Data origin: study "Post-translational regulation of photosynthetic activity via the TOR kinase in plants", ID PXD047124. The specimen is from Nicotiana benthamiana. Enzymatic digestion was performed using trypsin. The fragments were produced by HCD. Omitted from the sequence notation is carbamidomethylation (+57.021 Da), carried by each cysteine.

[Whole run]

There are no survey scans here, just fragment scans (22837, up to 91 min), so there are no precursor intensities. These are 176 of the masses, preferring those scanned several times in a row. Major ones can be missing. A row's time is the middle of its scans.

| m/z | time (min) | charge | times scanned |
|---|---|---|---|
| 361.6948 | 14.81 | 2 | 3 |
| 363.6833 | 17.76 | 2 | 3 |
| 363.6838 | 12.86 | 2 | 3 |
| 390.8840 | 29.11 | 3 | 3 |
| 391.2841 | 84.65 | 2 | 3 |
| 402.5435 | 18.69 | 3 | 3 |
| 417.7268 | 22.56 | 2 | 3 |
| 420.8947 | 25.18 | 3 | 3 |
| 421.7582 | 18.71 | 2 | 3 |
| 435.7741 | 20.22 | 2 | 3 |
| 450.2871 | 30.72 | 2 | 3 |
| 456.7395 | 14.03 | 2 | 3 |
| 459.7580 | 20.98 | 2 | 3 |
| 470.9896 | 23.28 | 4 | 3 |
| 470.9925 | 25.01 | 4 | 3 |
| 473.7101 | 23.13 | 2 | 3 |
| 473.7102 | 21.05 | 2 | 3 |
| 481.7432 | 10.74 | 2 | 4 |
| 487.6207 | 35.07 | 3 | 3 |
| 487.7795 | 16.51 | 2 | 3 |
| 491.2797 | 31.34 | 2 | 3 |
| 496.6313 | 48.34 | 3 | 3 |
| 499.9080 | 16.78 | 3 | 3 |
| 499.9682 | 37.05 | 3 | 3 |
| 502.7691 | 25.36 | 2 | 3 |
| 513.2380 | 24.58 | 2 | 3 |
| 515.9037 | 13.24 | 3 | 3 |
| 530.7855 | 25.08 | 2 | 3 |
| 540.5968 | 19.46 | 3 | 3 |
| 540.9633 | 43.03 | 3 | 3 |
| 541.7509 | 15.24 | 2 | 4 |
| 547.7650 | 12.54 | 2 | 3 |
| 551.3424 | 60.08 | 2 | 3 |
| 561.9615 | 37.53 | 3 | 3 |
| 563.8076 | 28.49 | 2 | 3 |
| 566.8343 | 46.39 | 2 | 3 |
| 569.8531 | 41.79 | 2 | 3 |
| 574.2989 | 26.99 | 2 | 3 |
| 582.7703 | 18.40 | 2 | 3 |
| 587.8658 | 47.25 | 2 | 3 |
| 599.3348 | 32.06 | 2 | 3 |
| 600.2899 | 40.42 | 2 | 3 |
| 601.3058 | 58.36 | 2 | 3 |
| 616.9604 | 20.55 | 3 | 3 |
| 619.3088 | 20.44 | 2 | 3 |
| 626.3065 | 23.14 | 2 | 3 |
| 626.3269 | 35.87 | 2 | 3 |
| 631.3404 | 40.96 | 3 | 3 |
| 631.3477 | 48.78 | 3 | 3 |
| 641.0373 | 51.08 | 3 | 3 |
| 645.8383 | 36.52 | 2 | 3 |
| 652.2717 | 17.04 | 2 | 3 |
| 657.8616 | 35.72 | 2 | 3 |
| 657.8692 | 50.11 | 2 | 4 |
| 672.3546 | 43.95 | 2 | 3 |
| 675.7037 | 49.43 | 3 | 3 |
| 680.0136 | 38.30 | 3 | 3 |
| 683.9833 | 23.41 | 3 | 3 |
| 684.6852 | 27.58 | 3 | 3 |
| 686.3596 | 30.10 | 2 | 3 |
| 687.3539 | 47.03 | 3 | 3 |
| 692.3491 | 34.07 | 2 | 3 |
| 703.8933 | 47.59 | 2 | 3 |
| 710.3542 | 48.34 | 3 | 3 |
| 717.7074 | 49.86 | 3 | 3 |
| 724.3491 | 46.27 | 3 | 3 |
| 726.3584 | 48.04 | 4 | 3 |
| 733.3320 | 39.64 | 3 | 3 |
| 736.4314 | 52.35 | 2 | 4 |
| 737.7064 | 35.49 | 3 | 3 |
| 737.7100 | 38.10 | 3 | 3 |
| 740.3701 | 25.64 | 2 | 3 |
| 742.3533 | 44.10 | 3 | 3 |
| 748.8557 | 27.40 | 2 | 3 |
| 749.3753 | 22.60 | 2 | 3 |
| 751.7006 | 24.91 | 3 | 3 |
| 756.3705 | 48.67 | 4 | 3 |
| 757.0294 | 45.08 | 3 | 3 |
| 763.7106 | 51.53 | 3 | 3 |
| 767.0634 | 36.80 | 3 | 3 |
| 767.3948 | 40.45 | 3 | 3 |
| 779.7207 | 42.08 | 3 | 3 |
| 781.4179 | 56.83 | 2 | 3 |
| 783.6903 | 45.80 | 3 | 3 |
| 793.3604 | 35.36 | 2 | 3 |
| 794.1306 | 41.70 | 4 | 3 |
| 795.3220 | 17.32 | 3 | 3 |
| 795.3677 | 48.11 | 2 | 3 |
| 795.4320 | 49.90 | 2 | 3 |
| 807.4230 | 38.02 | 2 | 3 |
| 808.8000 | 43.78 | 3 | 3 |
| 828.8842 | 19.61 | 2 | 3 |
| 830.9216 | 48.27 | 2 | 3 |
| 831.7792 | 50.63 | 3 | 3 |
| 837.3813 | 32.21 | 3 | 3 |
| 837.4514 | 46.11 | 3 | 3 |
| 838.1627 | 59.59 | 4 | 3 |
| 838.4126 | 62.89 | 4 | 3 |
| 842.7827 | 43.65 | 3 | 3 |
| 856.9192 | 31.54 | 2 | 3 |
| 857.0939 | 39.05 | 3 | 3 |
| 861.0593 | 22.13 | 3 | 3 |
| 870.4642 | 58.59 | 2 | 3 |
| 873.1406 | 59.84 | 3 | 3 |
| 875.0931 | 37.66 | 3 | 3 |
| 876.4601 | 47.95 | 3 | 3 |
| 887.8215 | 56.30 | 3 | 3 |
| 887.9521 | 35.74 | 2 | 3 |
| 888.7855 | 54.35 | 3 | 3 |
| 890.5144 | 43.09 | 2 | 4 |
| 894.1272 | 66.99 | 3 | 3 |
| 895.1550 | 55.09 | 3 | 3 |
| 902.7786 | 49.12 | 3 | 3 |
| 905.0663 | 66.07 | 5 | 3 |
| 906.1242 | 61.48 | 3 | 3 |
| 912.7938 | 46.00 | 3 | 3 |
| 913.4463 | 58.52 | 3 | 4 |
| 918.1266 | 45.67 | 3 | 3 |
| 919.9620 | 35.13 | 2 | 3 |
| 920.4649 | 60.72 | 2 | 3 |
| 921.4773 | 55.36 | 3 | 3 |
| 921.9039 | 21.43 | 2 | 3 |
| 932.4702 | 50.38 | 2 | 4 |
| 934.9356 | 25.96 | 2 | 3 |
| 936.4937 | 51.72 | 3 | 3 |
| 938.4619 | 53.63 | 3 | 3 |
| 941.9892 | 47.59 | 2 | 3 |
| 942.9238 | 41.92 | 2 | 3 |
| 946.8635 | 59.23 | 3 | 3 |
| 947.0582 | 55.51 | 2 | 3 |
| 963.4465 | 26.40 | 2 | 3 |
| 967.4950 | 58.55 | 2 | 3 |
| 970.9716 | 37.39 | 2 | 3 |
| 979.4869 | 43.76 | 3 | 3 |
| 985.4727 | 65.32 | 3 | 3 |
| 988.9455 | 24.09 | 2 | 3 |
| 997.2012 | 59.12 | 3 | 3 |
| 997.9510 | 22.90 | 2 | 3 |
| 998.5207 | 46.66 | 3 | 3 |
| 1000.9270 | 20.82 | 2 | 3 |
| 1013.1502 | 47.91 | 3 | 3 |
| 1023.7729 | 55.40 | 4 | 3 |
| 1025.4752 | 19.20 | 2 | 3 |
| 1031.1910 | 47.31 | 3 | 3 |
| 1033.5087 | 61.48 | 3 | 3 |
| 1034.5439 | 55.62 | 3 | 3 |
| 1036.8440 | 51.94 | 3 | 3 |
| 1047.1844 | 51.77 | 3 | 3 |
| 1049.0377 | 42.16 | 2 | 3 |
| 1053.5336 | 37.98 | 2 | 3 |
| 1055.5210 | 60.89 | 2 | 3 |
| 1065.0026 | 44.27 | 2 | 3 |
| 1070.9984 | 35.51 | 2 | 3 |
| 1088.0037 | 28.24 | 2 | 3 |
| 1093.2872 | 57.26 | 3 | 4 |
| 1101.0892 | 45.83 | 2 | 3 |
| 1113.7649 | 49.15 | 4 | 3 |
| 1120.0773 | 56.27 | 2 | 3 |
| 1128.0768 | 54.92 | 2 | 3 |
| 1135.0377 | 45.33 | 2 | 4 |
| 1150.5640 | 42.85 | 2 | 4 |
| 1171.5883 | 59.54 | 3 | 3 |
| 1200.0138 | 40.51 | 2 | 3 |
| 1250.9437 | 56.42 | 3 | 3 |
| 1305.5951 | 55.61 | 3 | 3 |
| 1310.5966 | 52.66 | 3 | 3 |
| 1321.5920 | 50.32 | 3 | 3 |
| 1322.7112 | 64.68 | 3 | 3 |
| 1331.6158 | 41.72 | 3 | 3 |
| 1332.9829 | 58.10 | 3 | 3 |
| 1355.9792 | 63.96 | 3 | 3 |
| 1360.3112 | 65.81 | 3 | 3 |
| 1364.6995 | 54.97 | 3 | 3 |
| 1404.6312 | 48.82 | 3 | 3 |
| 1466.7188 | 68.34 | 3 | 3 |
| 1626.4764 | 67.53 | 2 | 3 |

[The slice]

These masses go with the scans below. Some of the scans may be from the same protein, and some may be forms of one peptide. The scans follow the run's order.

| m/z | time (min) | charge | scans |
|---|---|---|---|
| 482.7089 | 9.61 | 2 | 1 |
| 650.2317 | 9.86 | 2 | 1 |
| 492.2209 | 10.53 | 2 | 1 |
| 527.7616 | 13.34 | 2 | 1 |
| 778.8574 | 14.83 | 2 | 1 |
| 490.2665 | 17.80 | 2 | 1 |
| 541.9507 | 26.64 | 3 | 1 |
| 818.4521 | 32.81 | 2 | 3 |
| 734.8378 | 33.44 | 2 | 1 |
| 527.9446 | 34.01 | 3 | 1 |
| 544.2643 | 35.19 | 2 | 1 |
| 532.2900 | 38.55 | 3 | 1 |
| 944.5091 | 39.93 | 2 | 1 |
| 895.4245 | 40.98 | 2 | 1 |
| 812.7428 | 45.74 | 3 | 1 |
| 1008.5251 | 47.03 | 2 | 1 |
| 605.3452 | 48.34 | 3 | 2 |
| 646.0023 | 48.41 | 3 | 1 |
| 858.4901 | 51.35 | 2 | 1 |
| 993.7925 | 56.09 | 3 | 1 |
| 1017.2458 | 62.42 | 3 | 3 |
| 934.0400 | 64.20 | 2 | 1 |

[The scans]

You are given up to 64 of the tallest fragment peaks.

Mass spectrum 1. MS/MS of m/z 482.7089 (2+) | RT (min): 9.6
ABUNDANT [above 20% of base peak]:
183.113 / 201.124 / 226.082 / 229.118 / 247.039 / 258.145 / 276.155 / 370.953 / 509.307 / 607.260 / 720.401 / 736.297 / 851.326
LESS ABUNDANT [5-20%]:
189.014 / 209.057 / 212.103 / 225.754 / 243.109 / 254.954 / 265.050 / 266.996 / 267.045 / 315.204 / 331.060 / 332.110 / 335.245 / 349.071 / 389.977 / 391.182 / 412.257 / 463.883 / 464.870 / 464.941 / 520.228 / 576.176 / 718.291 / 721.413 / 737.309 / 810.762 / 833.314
Labelled peaks:
y2 276.155
y3 391.182
y4 520.228
y5 607.260
y6 736.297
y7 851.326
b2 229.118
y2-H2O 258.145
y6-H2O 718.291
y7-H2O 833.314
a2 201.124
int. DES 332.110
Rank 1: LDESEDEK
ID confidence: very strong, 99%
Other contenders: none
Protein: Heat shock cognate protein 80-like (LOC104215281, A0A1U7VN87, Nicotiana sylvestris)
Apparently also in the isolation window: NQPNPPPAK/2 at m/z 481.76, with b2 243.109, y3 315.204, y4 412.257, y5 509.307, y7 720.401

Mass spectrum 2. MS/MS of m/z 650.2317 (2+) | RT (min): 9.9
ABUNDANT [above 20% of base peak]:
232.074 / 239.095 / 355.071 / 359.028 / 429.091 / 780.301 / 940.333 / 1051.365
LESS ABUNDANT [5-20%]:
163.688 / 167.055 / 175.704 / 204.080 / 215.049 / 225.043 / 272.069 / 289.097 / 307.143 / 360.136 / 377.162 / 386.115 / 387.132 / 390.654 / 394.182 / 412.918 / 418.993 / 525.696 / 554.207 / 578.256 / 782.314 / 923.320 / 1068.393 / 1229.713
Labelled peaks:
y2 307.143
y4 554.207
y6 780.301
y6++ 390.654
y7 940.333
y8 1068.393
b2 232.074
b3 360.136
y8-NH3 1051.365
y8-H2O++ 525.696
a2 204.080
int. CQ 289.097
int. CPE 387.132
Rank 1: ACQCPECSCK
ID confidence: very strong, 99%
Other contenders: none
Protein: Vacuolar-sorting receptor 3-like (LOC104212583, A0A1U7V5D9, Nicotiana sylvestris)

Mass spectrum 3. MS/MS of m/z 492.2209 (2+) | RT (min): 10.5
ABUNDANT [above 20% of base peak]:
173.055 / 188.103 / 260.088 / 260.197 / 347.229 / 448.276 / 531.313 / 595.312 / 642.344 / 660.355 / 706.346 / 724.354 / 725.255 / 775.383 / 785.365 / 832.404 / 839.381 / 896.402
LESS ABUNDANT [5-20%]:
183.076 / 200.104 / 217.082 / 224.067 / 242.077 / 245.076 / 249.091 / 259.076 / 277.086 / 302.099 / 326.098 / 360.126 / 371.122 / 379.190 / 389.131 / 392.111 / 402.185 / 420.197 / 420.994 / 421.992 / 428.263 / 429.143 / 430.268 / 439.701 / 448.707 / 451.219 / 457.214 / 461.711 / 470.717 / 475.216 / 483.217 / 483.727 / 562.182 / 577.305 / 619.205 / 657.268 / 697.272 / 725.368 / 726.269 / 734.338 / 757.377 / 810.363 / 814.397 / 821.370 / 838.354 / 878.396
Labelled peaks:
y2 260.197
y3 347.229
y4 448.276
y5 595.312
y6 724.354
y7 839.381
y7++ 420.197
y8 896.402
y8++ 448.707
b3 260.088
b4 389.131
y4-H2O 430.268
y5-CH4SO 531.313
y5-H2O 577.305
y6-CH4SO 660.355
y6-H2O 706.346
y7-CH4SO 775.383
y7-H2O 821.370
y8-CH4SO 832.404
y8-H2O 878.396
y8-H2O++ 439.701
b3-H2O 242.077
b4-H2O 371.122
b6-H2O 619.205
precursor-H2O++ 483.217
int. GD 173.055
int. DE-CO 217.082
int. DE 245.076
int. M[Oxidation]T 249.091
int. EM[Oxidation]-H2O 259.076
int. EM[Oxidation] 277.086
int. GDE 302.099
int. DEM[Oxidation] 392.111
Rank 1: SGDEM[Oxidation]TSLK
ID confidence: very strong, 99%
Other contenders: none
Protein: Heat shock cognate protein 80-like (LOC104215281, A0A1U7VN87, Nicotiana sylvestris)

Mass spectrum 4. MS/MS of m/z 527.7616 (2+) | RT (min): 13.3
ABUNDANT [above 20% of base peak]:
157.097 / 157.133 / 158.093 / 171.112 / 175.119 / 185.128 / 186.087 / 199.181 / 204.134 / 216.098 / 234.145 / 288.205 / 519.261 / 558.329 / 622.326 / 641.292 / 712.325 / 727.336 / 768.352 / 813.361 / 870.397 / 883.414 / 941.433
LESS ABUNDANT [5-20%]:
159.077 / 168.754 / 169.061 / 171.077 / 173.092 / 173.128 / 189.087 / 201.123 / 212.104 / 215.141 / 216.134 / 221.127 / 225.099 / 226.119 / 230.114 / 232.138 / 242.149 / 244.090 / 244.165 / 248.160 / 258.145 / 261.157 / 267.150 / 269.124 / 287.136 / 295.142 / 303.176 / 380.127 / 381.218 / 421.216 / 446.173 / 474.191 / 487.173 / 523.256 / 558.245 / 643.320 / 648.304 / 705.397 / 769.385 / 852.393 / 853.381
Labelled peaks:
y1 175.119
y5 641.292
y6 712.325
y8 870.397
y9 941.433
b2 185.128
b3 242.149
y1-NH3 158.093
y8-H2O 852.393
a2 157.133
int. AGT-H2O 212.104
int. AGT 230.114
Rank 1: LAGTATSYDR
ID confidence: very strong, 99%
Other contenders: none
Protein: Altered inheritance of mitochondria protein 32-like (LOC104240619, A0A1U7Y4R2, Nicotiana sylvestris)

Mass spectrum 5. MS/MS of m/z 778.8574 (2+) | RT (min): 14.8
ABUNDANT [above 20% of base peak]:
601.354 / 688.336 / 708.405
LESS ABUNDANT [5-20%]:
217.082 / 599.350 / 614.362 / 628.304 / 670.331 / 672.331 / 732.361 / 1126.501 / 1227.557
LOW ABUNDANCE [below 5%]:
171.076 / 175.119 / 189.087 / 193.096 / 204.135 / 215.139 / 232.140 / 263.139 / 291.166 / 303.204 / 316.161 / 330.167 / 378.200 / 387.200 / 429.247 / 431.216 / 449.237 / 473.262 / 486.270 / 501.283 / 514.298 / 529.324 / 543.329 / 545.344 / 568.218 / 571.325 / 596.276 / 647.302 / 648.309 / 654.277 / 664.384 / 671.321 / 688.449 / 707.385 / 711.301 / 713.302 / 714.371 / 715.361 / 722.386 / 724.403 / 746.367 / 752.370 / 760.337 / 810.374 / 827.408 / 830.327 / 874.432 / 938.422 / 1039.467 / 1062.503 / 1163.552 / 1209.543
Labelled peaks:
y2 204.135
y3 291.166
y4 378.200
y5 449.237
y6 596.276
y7 711.301
y8 810.374
y9 938.422
y10 1039.467
y11 1126.501
y12 1227.557
b2 217.082
b3 330.167
b4 431.216
y7-CH4SO 647.302
y8-CH4SO 746.367
y9-CH4SO 874.432
y11-CH4SO 1062.503
y12-CH4SO 1163.552
y12-H2O 1209.543
a2 189.087
Rank 1: SEITSTQVDM[Oxidation]ASSGK
ID confidence: very strong, 99%
Other contenders: none
Protein: adenylate kinase (LOC104225594, A0A1U7WER3, Nicotiana sylvestris)

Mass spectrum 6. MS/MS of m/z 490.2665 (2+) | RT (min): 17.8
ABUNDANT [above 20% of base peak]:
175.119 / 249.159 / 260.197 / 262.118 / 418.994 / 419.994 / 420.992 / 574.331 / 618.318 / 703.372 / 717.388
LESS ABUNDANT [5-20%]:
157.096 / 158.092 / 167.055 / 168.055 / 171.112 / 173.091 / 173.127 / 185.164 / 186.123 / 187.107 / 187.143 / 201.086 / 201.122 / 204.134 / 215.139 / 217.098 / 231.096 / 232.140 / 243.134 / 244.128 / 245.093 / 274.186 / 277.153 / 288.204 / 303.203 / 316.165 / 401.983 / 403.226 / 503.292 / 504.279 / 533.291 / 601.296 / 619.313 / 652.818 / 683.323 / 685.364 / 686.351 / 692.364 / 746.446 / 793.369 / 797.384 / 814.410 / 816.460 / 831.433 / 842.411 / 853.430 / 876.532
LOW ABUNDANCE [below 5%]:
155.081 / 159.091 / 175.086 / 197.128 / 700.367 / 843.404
Labelled peaks:
y1 175.119
y2 288.204
y4 503.292
y5 574.331
y6 703.372
y7 816.460
b2 277.153
y1-NH3 158.092
y6-H2O 685.364
y6-NH3 686.351
a2 249.159
Rank 1: YLEASQIR
ID confidence: very strong, 99%
Other contenders: none
Protein: Ribulose-1,5 bisphosphate carboxylase/oxygenase large subunit N-methyltransferase, chloroplastic (LOC104242212, A0A1U7XU54, Nicotiana sylvestris)

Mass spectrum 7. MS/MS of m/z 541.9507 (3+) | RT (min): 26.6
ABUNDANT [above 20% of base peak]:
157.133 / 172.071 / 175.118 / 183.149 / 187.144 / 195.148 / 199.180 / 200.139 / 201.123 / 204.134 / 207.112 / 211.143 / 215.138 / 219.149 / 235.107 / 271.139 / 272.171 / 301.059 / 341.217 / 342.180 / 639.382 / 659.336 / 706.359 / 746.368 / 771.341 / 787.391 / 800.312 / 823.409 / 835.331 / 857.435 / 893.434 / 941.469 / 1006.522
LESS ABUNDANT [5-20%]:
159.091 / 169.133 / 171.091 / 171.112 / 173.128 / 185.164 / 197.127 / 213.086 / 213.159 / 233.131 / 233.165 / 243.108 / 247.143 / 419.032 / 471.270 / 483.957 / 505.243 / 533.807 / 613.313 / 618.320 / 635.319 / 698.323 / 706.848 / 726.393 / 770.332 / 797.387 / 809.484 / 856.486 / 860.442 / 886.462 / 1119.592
Labelled peaks:
y2 204.134
y6 659.336
y7 746.368
y8 893.434
y9 1006.522
y10 1119.592
b2 235.107
b5 505.243
b6 618.320
a2 207.112
int. AGN 243.108
int. GNV 271.139
Rank 1: YAGNVIIFSPDKDGK
ID confidence: very strong, 99%
Other contenders: none
Protein: Altered inheritance of mitochondria protein 32-like (LOC104240619, A0A1U7Y4R2, Nicotiana sylvestris)

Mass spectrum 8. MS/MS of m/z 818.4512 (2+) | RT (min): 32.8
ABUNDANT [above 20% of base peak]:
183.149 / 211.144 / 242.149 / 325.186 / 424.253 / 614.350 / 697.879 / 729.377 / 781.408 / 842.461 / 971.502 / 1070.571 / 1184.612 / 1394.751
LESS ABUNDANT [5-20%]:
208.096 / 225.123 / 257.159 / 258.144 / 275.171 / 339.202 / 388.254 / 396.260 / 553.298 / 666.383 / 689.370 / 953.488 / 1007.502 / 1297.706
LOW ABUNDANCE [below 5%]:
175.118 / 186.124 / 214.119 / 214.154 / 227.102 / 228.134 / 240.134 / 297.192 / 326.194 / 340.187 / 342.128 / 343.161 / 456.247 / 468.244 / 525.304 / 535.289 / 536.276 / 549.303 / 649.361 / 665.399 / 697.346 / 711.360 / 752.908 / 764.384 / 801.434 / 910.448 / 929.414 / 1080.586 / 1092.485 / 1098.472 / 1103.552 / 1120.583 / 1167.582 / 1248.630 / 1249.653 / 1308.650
Labelled peaks: no ion series assigned
Rank 1: unidentified

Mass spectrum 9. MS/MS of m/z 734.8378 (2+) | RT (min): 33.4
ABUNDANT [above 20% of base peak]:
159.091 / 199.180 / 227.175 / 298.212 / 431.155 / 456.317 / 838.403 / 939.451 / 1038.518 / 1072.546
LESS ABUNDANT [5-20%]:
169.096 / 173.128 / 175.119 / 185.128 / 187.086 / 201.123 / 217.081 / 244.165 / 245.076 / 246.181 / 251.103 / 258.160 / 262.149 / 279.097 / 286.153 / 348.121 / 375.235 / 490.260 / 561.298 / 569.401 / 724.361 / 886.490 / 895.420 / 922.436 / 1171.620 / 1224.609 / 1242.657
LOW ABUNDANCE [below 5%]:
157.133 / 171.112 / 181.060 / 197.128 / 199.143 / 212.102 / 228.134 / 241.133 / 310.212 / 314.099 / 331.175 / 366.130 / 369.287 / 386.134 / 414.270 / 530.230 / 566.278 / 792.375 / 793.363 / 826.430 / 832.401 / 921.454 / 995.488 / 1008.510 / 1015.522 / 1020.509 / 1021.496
Labelled peaks:
y1 175.119
y2 262.149
y3 375.235
y4 490.260
y5 561.298
y6 724.361
y7 838.403
y8 939.451
y9 1038.518
y10 1224.609
b2 245.076
b3 431.155
y9-H2O 1020.509
y9-NH3 1021.496
a2 217.081
int. VT-CO 173.128
int. VT 201.123
int. WV-CO 258.160
int. WV 286.153
immonium W 159.091
Rank 1: DEWVTNYADLSR
ID confidence: very strong, 99%
Other contenders: none
Protein: Probable carboxylesterase 120 (LOC104245148, A0A1U7Y4I0, Nicotiana sylvestris)

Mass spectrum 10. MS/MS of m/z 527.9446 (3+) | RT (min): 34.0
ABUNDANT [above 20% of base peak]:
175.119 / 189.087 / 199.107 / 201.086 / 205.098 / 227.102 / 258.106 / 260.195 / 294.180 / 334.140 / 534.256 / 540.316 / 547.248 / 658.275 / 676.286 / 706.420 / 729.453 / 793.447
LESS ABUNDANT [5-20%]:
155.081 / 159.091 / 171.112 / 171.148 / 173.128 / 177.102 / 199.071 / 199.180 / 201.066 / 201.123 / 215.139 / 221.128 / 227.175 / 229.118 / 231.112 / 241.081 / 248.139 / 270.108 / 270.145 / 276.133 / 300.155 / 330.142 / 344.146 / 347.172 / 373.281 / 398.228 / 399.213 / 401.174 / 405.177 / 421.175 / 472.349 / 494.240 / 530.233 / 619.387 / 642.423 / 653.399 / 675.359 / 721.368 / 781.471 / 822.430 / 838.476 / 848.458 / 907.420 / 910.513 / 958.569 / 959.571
Labelled peaks:
y2 260.195
y3 373.281
y4 472.349
y5 619.387
y6 706.420
y7 793.447
b2 276.133
b3 347.172
b5 547.248
b6 676.286
y7-CH4SO 729.453
b3-NH3 330.142
b4-NH3 401.174
b5-NH3 530.233
b6-H2O 658.275
a2 248.139
int. SM[Oxidation]V 334.140
int. SSM[Oxidation]V 421.175
Rank 1: QFAAEEISSM[Oxidation]VLIK
ID confidence: very strong, 99%
Other contenders: none
Protein: HSP70 (HSP70, A0A1W5XFS7, Nicotiana benthamiana)

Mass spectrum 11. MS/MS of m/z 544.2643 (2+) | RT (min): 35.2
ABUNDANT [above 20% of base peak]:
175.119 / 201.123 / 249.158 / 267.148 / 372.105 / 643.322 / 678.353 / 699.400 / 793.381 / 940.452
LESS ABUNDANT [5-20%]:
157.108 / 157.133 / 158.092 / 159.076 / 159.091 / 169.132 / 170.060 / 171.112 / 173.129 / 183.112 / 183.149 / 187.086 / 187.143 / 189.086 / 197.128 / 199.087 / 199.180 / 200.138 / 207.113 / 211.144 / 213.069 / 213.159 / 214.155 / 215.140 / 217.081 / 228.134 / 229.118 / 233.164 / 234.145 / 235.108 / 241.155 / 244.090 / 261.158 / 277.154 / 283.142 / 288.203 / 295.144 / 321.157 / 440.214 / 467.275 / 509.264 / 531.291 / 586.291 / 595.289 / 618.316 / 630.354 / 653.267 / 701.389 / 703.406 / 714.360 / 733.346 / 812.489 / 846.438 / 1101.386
Labelled peaks:
y1 175.119
y2 288.203
y4 531.291
y5 678.353
y6 793.381
y7 940.452
b2 295.144
y1-H2O 157.108
y1-NH3 158.092
b5-H2O 653.267
a2 267.148
Rank 1: FFDFNEIR
ID confidence: very strong, 99%
Other contenders: none
Protein: Dynamin-related protein 3B-like (LOC104240528, A0A1U7XVL8, Nicotiana sylvestris)

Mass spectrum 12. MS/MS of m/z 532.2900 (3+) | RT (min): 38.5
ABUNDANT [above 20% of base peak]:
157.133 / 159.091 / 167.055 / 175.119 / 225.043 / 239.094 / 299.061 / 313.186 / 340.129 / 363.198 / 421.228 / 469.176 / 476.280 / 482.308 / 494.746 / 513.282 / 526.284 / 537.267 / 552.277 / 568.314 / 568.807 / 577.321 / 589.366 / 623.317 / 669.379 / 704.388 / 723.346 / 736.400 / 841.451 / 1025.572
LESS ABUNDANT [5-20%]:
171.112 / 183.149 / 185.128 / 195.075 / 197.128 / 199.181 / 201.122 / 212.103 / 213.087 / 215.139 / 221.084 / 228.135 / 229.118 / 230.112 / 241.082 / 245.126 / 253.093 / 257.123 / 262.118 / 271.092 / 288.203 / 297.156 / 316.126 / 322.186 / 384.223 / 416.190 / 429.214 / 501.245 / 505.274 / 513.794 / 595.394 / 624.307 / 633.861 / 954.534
Labelled peaks:
y1 175.119
y3 363.198
y4 476.280
y5 589.366
y6 704.388
y7 841.451
y7++ 421.228
y8 954.534
y9 1025.572
y10++ 577.321
y11++ 633.861
y12++ 669.379
y2-NH3 245.126
y10-H2O++ 568.314
y10-NH3++ 568.807
b2-NH3 241.082
b5-H2O 552.277
b6-H2O 623.317
b7-H2O 736.400
b9-H2O++ 494.746
a2 230.112
precursor-H2O+++ 526.284
int. AL-CO 157.133
int. AL 185.128
int. IT-H2O 197.128
int. DL-CO 201.122
int. IT 215.139
int. DL 229.118
int. HD 253.093
int. ALQ 313.186
int. ALH 322.186
int. ALQA 384.223
Rank 1: QEALQALHDLITSR
ID confidence: very strong, 99%
Other contenders: none
Protein: Eukaryotic translation initiation factor 3 subunit A (TIF3A1, Q40554, Nicotiana tabacum)

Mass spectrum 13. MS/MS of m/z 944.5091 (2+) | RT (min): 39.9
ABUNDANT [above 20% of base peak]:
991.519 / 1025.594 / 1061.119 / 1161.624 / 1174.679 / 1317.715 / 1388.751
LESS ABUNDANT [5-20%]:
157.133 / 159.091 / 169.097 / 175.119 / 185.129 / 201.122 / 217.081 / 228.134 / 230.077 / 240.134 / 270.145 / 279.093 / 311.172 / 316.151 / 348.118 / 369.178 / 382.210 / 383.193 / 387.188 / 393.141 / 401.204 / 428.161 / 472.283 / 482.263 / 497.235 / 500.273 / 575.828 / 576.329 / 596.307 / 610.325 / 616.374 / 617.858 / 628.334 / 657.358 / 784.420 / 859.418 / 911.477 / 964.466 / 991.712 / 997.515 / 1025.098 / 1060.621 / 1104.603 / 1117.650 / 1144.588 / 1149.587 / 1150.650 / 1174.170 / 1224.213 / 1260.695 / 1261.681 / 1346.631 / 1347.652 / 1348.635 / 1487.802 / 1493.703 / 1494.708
Labelled peaks:
y1 175.119
y6 616.374
y9 991.519
y10 1104.603
y11 1161.624
y12 1260.695
y13 1317.715
y14 1388.751
b2 185.129
b4 401.204
b5 500.273
b7 628.334
b9 784.420
b4-H2O 383.193
b5-H2O 482.263
b7-H2O 610.325
a2 157.133
int. LS 201.122
int. SE 217.081
int. VAG 228.134
int. SEV 316.151
int. SEVA 387.188
Rank 1: ALSEVAGVGLPYDSLGAIR
ID confidence: moderate, 75%
Other contenders: none

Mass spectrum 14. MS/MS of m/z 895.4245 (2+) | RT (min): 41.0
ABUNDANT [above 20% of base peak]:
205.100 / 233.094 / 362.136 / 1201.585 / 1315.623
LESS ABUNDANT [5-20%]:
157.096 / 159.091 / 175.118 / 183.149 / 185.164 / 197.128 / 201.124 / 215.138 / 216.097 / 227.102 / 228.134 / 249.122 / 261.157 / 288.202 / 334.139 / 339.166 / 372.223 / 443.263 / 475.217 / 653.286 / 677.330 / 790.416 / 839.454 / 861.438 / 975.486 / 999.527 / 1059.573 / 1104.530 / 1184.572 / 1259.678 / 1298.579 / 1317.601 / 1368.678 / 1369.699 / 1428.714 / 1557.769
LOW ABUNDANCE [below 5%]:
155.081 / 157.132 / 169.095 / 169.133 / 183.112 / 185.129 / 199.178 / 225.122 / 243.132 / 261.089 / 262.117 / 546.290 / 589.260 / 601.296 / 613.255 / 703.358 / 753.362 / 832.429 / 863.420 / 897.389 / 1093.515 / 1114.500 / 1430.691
Labelled peaks:
y1 175.118
y2 288.202
y4 546.290
y5 677.330
y6 790.416
y7 861.438
y8 975.486
y9 1104.530
y10 1201.585
y10++ 601.296
y11 1315.623
y12 1428.714
y13 1557.769
b2 233.094
b3 362.136
b4 475.217
b5 589.260
y10-NH3 1184.572
y11-NH3 1298.579
a2 205.100
a3 334.139
int. AI-CO 157.132
int. AI 185.129
int. EI-CO 215.138
int. EI-H2O 225.122
int. PE 227.102
int. IN 228.134
int. EI 243.132
int. ME 261.089
Rank 1: TMEINPENAIMEELR
ID confidence: very strong, 99%
Other contenders: none
Protein: Heat shock cognate protein 80-like (LOC104215281, A0A1U7VN87, Nicotiana sylvestris)

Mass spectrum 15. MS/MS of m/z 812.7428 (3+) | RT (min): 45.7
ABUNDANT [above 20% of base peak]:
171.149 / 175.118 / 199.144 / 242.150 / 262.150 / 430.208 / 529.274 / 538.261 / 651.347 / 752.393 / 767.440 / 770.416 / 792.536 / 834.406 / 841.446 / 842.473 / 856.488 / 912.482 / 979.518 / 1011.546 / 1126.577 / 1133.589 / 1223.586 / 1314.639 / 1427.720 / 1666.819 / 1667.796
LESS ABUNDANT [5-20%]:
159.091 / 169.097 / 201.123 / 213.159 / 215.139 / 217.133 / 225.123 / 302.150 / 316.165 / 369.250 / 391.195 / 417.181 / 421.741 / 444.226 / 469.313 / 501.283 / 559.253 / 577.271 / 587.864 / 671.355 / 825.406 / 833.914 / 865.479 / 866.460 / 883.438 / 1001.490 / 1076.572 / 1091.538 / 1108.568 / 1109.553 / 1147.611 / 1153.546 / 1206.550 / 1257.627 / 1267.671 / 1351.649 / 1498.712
Labelled peaks:
y1 175.118
y2 262.150
y3 391.195
y4 538.261
y5 651.347
y6 752.393
y7 865.479
y8 979.518
y9 1108.568
y10 1223.586
y11 1351.649
y12 1498.712
y14 1666.819
y14++ 833.914
y15++ 883.438
b2 242.150
b6 671.355
b7 770.416
y9-NH3 1091.538
y10-NH3 1206.550
y20-NH3++ 1153.546
b2-NH3 225.123
b15-NH3 1667.796
int. PFG 302.150
int. PAF 316.165
int. QPFG 430.208
int. PAFQ 444.226
int. PFGQV 529.274
int. PAFQD 559.253
Rank 1: IQPFGQVPAFQDENITLFESR
ID confidence: very strong, 99%
Other contenders: none
Protein: glutathione transferase (LOC104249008, A0A1U7YNV6, Nicotiana sylvestris)
Apparently also in the isolation window: VVIGMDVAASEFFLK/2 at m/z 813.43, with b2 199.144, b4 369.250, y7 841.446, y8 912.482, y9 1011.546, y10 1126.577, y12 1314.639, y13 1427.720

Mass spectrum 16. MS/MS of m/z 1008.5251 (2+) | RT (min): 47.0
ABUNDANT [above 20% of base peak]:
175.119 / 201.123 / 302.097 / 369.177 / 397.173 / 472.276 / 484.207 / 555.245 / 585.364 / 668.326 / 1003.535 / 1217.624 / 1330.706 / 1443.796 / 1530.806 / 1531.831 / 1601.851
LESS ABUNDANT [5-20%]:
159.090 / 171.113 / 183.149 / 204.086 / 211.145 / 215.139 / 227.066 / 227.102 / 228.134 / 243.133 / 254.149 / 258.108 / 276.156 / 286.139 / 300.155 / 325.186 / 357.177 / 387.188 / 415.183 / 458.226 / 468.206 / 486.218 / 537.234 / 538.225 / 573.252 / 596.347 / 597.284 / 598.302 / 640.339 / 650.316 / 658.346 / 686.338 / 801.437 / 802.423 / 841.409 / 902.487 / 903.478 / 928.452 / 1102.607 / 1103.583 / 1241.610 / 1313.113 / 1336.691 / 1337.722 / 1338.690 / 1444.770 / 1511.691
Labelled peaks:
y2 276.156
y4 472.276
y5 585.364
y7 801.437
y8 902.487
y9 1003.535
y10 1102.607
y11 1217.624
y12 1330.706
y13 1443.796
y14 1530.806
y15 1601.851
b3 302.097
b4 415.183
b5 486.218
b6 573.252
b7 686.338
b2-H2O 227.066
b4-H2O 397.173
b5-H2O 468.206
b6-H2O 555.245
b7-H2O 668.326
a4 387.188
a5 458.226
a7 658.346
int. GL 171.113
int. LP-CO 183.149
int. SI 201.123
int. LP 211.145
int. EL-CO 215.139
int. EL 243.133
int. DGL 286.139
int. DGLA 357.177
Rank 1: EDGLASIIDVTTSELPVEK
ID confidence: very strong, 99%
Other contenders: none
Protein: ER membrane protein complex subunit 1 (LOC104211725, A0A1U7VA22, Nicotiana sylvestris)

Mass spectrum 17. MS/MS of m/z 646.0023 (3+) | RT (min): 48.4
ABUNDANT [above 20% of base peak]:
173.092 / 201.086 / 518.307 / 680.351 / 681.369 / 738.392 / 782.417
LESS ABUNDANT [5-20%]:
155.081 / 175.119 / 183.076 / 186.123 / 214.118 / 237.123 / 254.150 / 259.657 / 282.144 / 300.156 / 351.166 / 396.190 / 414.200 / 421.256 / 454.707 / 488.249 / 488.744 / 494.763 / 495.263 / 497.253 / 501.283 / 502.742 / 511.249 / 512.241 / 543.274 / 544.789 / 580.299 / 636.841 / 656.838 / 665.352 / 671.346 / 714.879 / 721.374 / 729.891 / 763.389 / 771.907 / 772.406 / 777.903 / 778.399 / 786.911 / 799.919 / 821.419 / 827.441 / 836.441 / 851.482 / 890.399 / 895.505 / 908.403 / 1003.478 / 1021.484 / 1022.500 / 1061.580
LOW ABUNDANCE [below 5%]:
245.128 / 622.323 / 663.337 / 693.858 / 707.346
Labelled peaks: no ion series assigned
Rank 1: unassigned

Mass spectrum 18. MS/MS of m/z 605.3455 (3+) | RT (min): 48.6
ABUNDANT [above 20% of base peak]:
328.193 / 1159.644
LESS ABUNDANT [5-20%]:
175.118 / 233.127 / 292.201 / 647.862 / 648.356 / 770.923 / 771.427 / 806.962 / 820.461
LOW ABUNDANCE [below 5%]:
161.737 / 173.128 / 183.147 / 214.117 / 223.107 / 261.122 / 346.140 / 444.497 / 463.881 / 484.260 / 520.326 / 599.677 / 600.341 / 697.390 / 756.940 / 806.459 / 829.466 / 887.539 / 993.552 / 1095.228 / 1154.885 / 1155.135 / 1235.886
Labelled peaks: no ion series assigned
Rank 1: no peptide assigned

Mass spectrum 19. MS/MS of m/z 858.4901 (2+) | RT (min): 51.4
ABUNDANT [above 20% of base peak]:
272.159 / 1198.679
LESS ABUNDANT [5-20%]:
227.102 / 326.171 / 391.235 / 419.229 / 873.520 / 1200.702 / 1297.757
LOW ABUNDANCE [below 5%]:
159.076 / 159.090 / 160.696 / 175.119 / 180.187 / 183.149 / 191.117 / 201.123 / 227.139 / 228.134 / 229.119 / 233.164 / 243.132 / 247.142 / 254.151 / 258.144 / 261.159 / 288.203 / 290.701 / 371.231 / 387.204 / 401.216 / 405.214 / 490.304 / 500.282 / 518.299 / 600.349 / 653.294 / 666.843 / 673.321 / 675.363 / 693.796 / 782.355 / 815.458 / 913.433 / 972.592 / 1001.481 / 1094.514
Labelled peaks:
y1 175.119
y2 288.203
y7 873.520
y8 972.592
y10 1198.679
y11 1297.757
b2 159.076
b3 272.159
b4 419.229
b5 518.299
b3-H2O 254.151
b4-H2O 401.216
b5-H2O 500.282
a4 391.235
a5 490.304
int. EV-CO 201.123
int. PE 227.102
int. EV 229.119
int. LF-CO 233.164
int. FV 247.142
int. LF 261.159
int. VPE 326.171
Rank 1: SALFVPEVPFEVLIR
ID confidence: very strong, 99%
Other contenders: none
Protein: Dynamin-related protein 3B-like (LOC104240528, A0A1U7XVL8, Nicotiana sylvestris)

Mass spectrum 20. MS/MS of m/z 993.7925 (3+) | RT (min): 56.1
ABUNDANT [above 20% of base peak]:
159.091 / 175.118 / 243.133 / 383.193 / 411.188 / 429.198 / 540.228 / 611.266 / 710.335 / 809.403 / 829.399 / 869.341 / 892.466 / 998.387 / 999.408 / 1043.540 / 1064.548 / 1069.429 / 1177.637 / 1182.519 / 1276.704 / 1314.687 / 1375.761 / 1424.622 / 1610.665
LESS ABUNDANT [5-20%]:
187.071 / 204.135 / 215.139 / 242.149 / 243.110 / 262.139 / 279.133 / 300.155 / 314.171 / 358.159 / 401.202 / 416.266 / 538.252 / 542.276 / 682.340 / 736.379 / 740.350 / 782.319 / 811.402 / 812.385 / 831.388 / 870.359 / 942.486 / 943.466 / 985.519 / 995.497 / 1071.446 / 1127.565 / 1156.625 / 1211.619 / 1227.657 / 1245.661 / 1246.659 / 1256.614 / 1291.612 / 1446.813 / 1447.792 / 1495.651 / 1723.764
Labelled peaks:
y2 262.139
y4 538.252
y6 782.319
y7 869.341
y8 998.387
y9 1069.429
y10 1182.519
y12 1424.622
y13 1495.651
y14 1610.665
y15 1723.764
b2 243.133
b3 358.159
b4 429.198
b5 542.276
b8 829.399
b9 942.486
b11 1256.614
b4-H2O 411.188
b7-H2O 740.350
a2 215.139
a4 401.202
int. DAI 300.155
int. AIE 314.171
immonium W 159.091
Rank 1: IEDAIESAIQWLDANQLAESDEFEDK
ID confidence: very strong, 99%
Other contenders: none
Protein: HSP70 (HSP70, A0A1W5XFS7, Nicotiana benthamiana)

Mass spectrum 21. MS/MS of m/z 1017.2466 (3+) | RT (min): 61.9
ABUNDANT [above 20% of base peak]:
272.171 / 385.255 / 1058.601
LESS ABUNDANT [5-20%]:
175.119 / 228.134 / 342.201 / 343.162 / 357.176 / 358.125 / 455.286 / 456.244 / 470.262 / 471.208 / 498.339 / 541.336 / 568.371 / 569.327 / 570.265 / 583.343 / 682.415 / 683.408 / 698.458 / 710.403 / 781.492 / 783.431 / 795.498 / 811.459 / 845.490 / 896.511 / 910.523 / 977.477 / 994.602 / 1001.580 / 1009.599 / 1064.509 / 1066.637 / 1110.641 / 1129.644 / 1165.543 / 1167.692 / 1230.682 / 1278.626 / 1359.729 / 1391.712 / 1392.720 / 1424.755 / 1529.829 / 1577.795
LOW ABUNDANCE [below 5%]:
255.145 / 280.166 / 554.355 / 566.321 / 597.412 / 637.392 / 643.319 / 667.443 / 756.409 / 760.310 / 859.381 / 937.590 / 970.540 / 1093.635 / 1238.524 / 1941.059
Labelled peaks:
y1 175.119
y2 272.171
y3 385.255
y4 498.339
y5 597.412
y6 698.458
y7 845.490
y9 1001.580
y10 1058.601
y11 1129.644
y12 1230.682
y13 1359.729
y15 1529.829
y19++ 970.540
b2 228.134
b3 343.162
b4 456.244
b5 569.327
b6 682.415
b7 795.498
b8 910.523
b9 1009.599
b10 1110.641
y2-NH3 255.145
y7-CH4SO 781.492
y10-CH4SO 994.602
y15-H2O++ 756.409
a5 541.336
int. DLL 342.201
int. QDL 357.176
int. DLLL 455.286
int. QDLL 470.262
Rank 1: VQDLLLLDVTPLSLGLETAGGVM[Oxidation]TVLIPR
ID confidence: very strong, 99%
Other contenders: none
Protein: HSP70 (HSP70, A0A1W5XFS7, Nicotiana benthamiana)

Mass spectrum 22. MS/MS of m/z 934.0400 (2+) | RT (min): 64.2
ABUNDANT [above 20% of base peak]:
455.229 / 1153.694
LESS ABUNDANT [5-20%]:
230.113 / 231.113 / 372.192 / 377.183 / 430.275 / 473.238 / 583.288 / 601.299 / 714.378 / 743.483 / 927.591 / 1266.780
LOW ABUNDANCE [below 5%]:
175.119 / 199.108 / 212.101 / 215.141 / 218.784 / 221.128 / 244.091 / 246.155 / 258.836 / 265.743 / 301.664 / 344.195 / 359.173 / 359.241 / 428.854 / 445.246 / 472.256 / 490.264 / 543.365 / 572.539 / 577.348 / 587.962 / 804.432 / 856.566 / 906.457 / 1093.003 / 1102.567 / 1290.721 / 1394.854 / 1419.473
Labelled peaks:
y1 175.119
y2 246.155
y3 359.241
y4 430.275
y5 543.365
y7 743.483
y8 856.566
y9 927.591
y11 1153.694
y11++ 577.348
y12 1266.780
y13 1394.854
b3 372.192
b4 473.238
b5 601.299
b6 714.378
b4-H2O 455.229
b5-H2O 583.288
a3 344.195
a4 445.246
int. TQ-H2O 212.101
int. TQ 230.113
int. FTQ-H2O 359.173
int. FTQ 377.183
int. LFTQ 490.264
Rank 1: [Gln->pyro-Glu]-QLFTQLPEALSLLALAR
ID confidence: very strong, 99%
Other contenders: none
Protein: Kinesin-like protein KCA2 (LOC104232399, A0A1U7WVG1, Nicotiana sylvestris)

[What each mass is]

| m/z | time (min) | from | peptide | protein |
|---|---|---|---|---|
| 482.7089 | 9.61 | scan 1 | LDESEDEK | Heat shock cognate protein 80-like (A0A1U7VN87) |
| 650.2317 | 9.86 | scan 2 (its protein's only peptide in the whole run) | ACQCPECSCK | Vacuolar-sorting receptor 3-like (A0A1U7V5D9) (rests on one peptide) |
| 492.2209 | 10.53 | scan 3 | SGDEM[Oxidation]TSLK | Heat shock cognate protein 80-like (A0A1U7VN87) |
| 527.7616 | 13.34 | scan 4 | LAGTATSYDR | Altered inheritance of mitochondria protein 32-like (A0A1U7Y4R2) |
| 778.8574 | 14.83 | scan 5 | SEITSTQVDM[Oxidation]ASSGK | adenylate kinase (A0A1U7WER3) |
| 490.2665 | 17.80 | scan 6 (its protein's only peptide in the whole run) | YLEASQIR | Ribulose-1,5 bisphosphate carboxylase/oxygenase large subunit N-methyltransferase, chloroplastic (A0A1U7XU54) (rests on one peptide) |
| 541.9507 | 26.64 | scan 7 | YAGNVIIFSPDKDGK | Altered inheritance of mitochondria protein 32-like (A0A1U7Y4R2) |
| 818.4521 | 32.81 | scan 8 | not assigned | - |
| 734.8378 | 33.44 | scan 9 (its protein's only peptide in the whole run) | DEWVTNYADLSR | Probable carboxylesterase 120 (A0A1U7Y4I0) (rests on one peptide) |
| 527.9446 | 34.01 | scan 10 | QFAAEEISSM[Oxidation]VLIK | HSP70 |
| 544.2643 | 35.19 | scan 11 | FFDFNEIR | Dynamin-related protein 3B-like (A0A1U7XVL8) |
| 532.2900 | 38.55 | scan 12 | QEALQALHDLITSR | TIF3A1 |
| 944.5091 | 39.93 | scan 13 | ALSEVAGVGLPYDSLGAIR (uncertain) | - |
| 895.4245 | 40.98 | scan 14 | TMEINPENAIMEELR | Heat shock cognate protein 80-like (A0A1U7VN87) |
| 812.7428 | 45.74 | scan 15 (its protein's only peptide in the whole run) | IQPFGQVPAFQDENITLFESR | glutathione transferase (A0A1U7YNV6) (rests on one peptide) |
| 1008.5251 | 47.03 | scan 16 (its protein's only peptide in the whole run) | EDGLASIIDVTTSELPVEK | ER membrane protein complex subunit 1 (A0A1U7VA22) (rests on one peptide) |
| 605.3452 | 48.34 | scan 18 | not assigned | - |
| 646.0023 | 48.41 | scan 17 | not assigned | - |
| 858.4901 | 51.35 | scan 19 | SALFVPEVPFEVLIR | Dynamin-related protein 3B-like (A0A1U7XVL8) |
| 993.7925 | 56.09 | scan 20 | IEDAIESAIQWLDANQLAESDEFEDK | HSP70 |
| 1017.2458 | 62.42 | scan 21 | VQDLLLLDVTPLSLGLETAGGVM[Oxidation]TVLIPR | HSP70 |
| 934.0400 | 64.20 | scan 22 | [Gln->pyro-Glu]-QLFTQLPEALSLLALAR | Kinesin-like protein KCA2 (A0A1U7WVG1) |

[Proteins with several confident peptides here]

- Scans 1, 3 and 14: 3 peptides of Heat shock cognate protein 80-like (LOC104215281, A0A1U7VN87, Nicotiana sylvestris). These scans cover residues 441-449, 522-529 and 604-618 of its 699 residues.
- Scans 4 and 7: 2 peptides of Altered inheritance of mitochondria protein 32-like (LOC104240619, A0A1U7Y4R2, Nicotiana sylvestris). These scans cover residues 79-88 and 242-256 of its 394 residues.
- Scans 10, 20 and 21: 3 peptides of HSP70 (HSP70, A0A1W5XFS7, Nicotiana benthamiana). These scans cover residues 117-130, 394-422 and 576-601 of its 649 residues.
- Scans 11 and 19: 2 peptides of Dynamin-related protein 3B-like (LOC104240528, A0A1U7XVL8, Nicotiana sylvestris). These scans cover residues 117-124 and 425-439 of its 828 residues.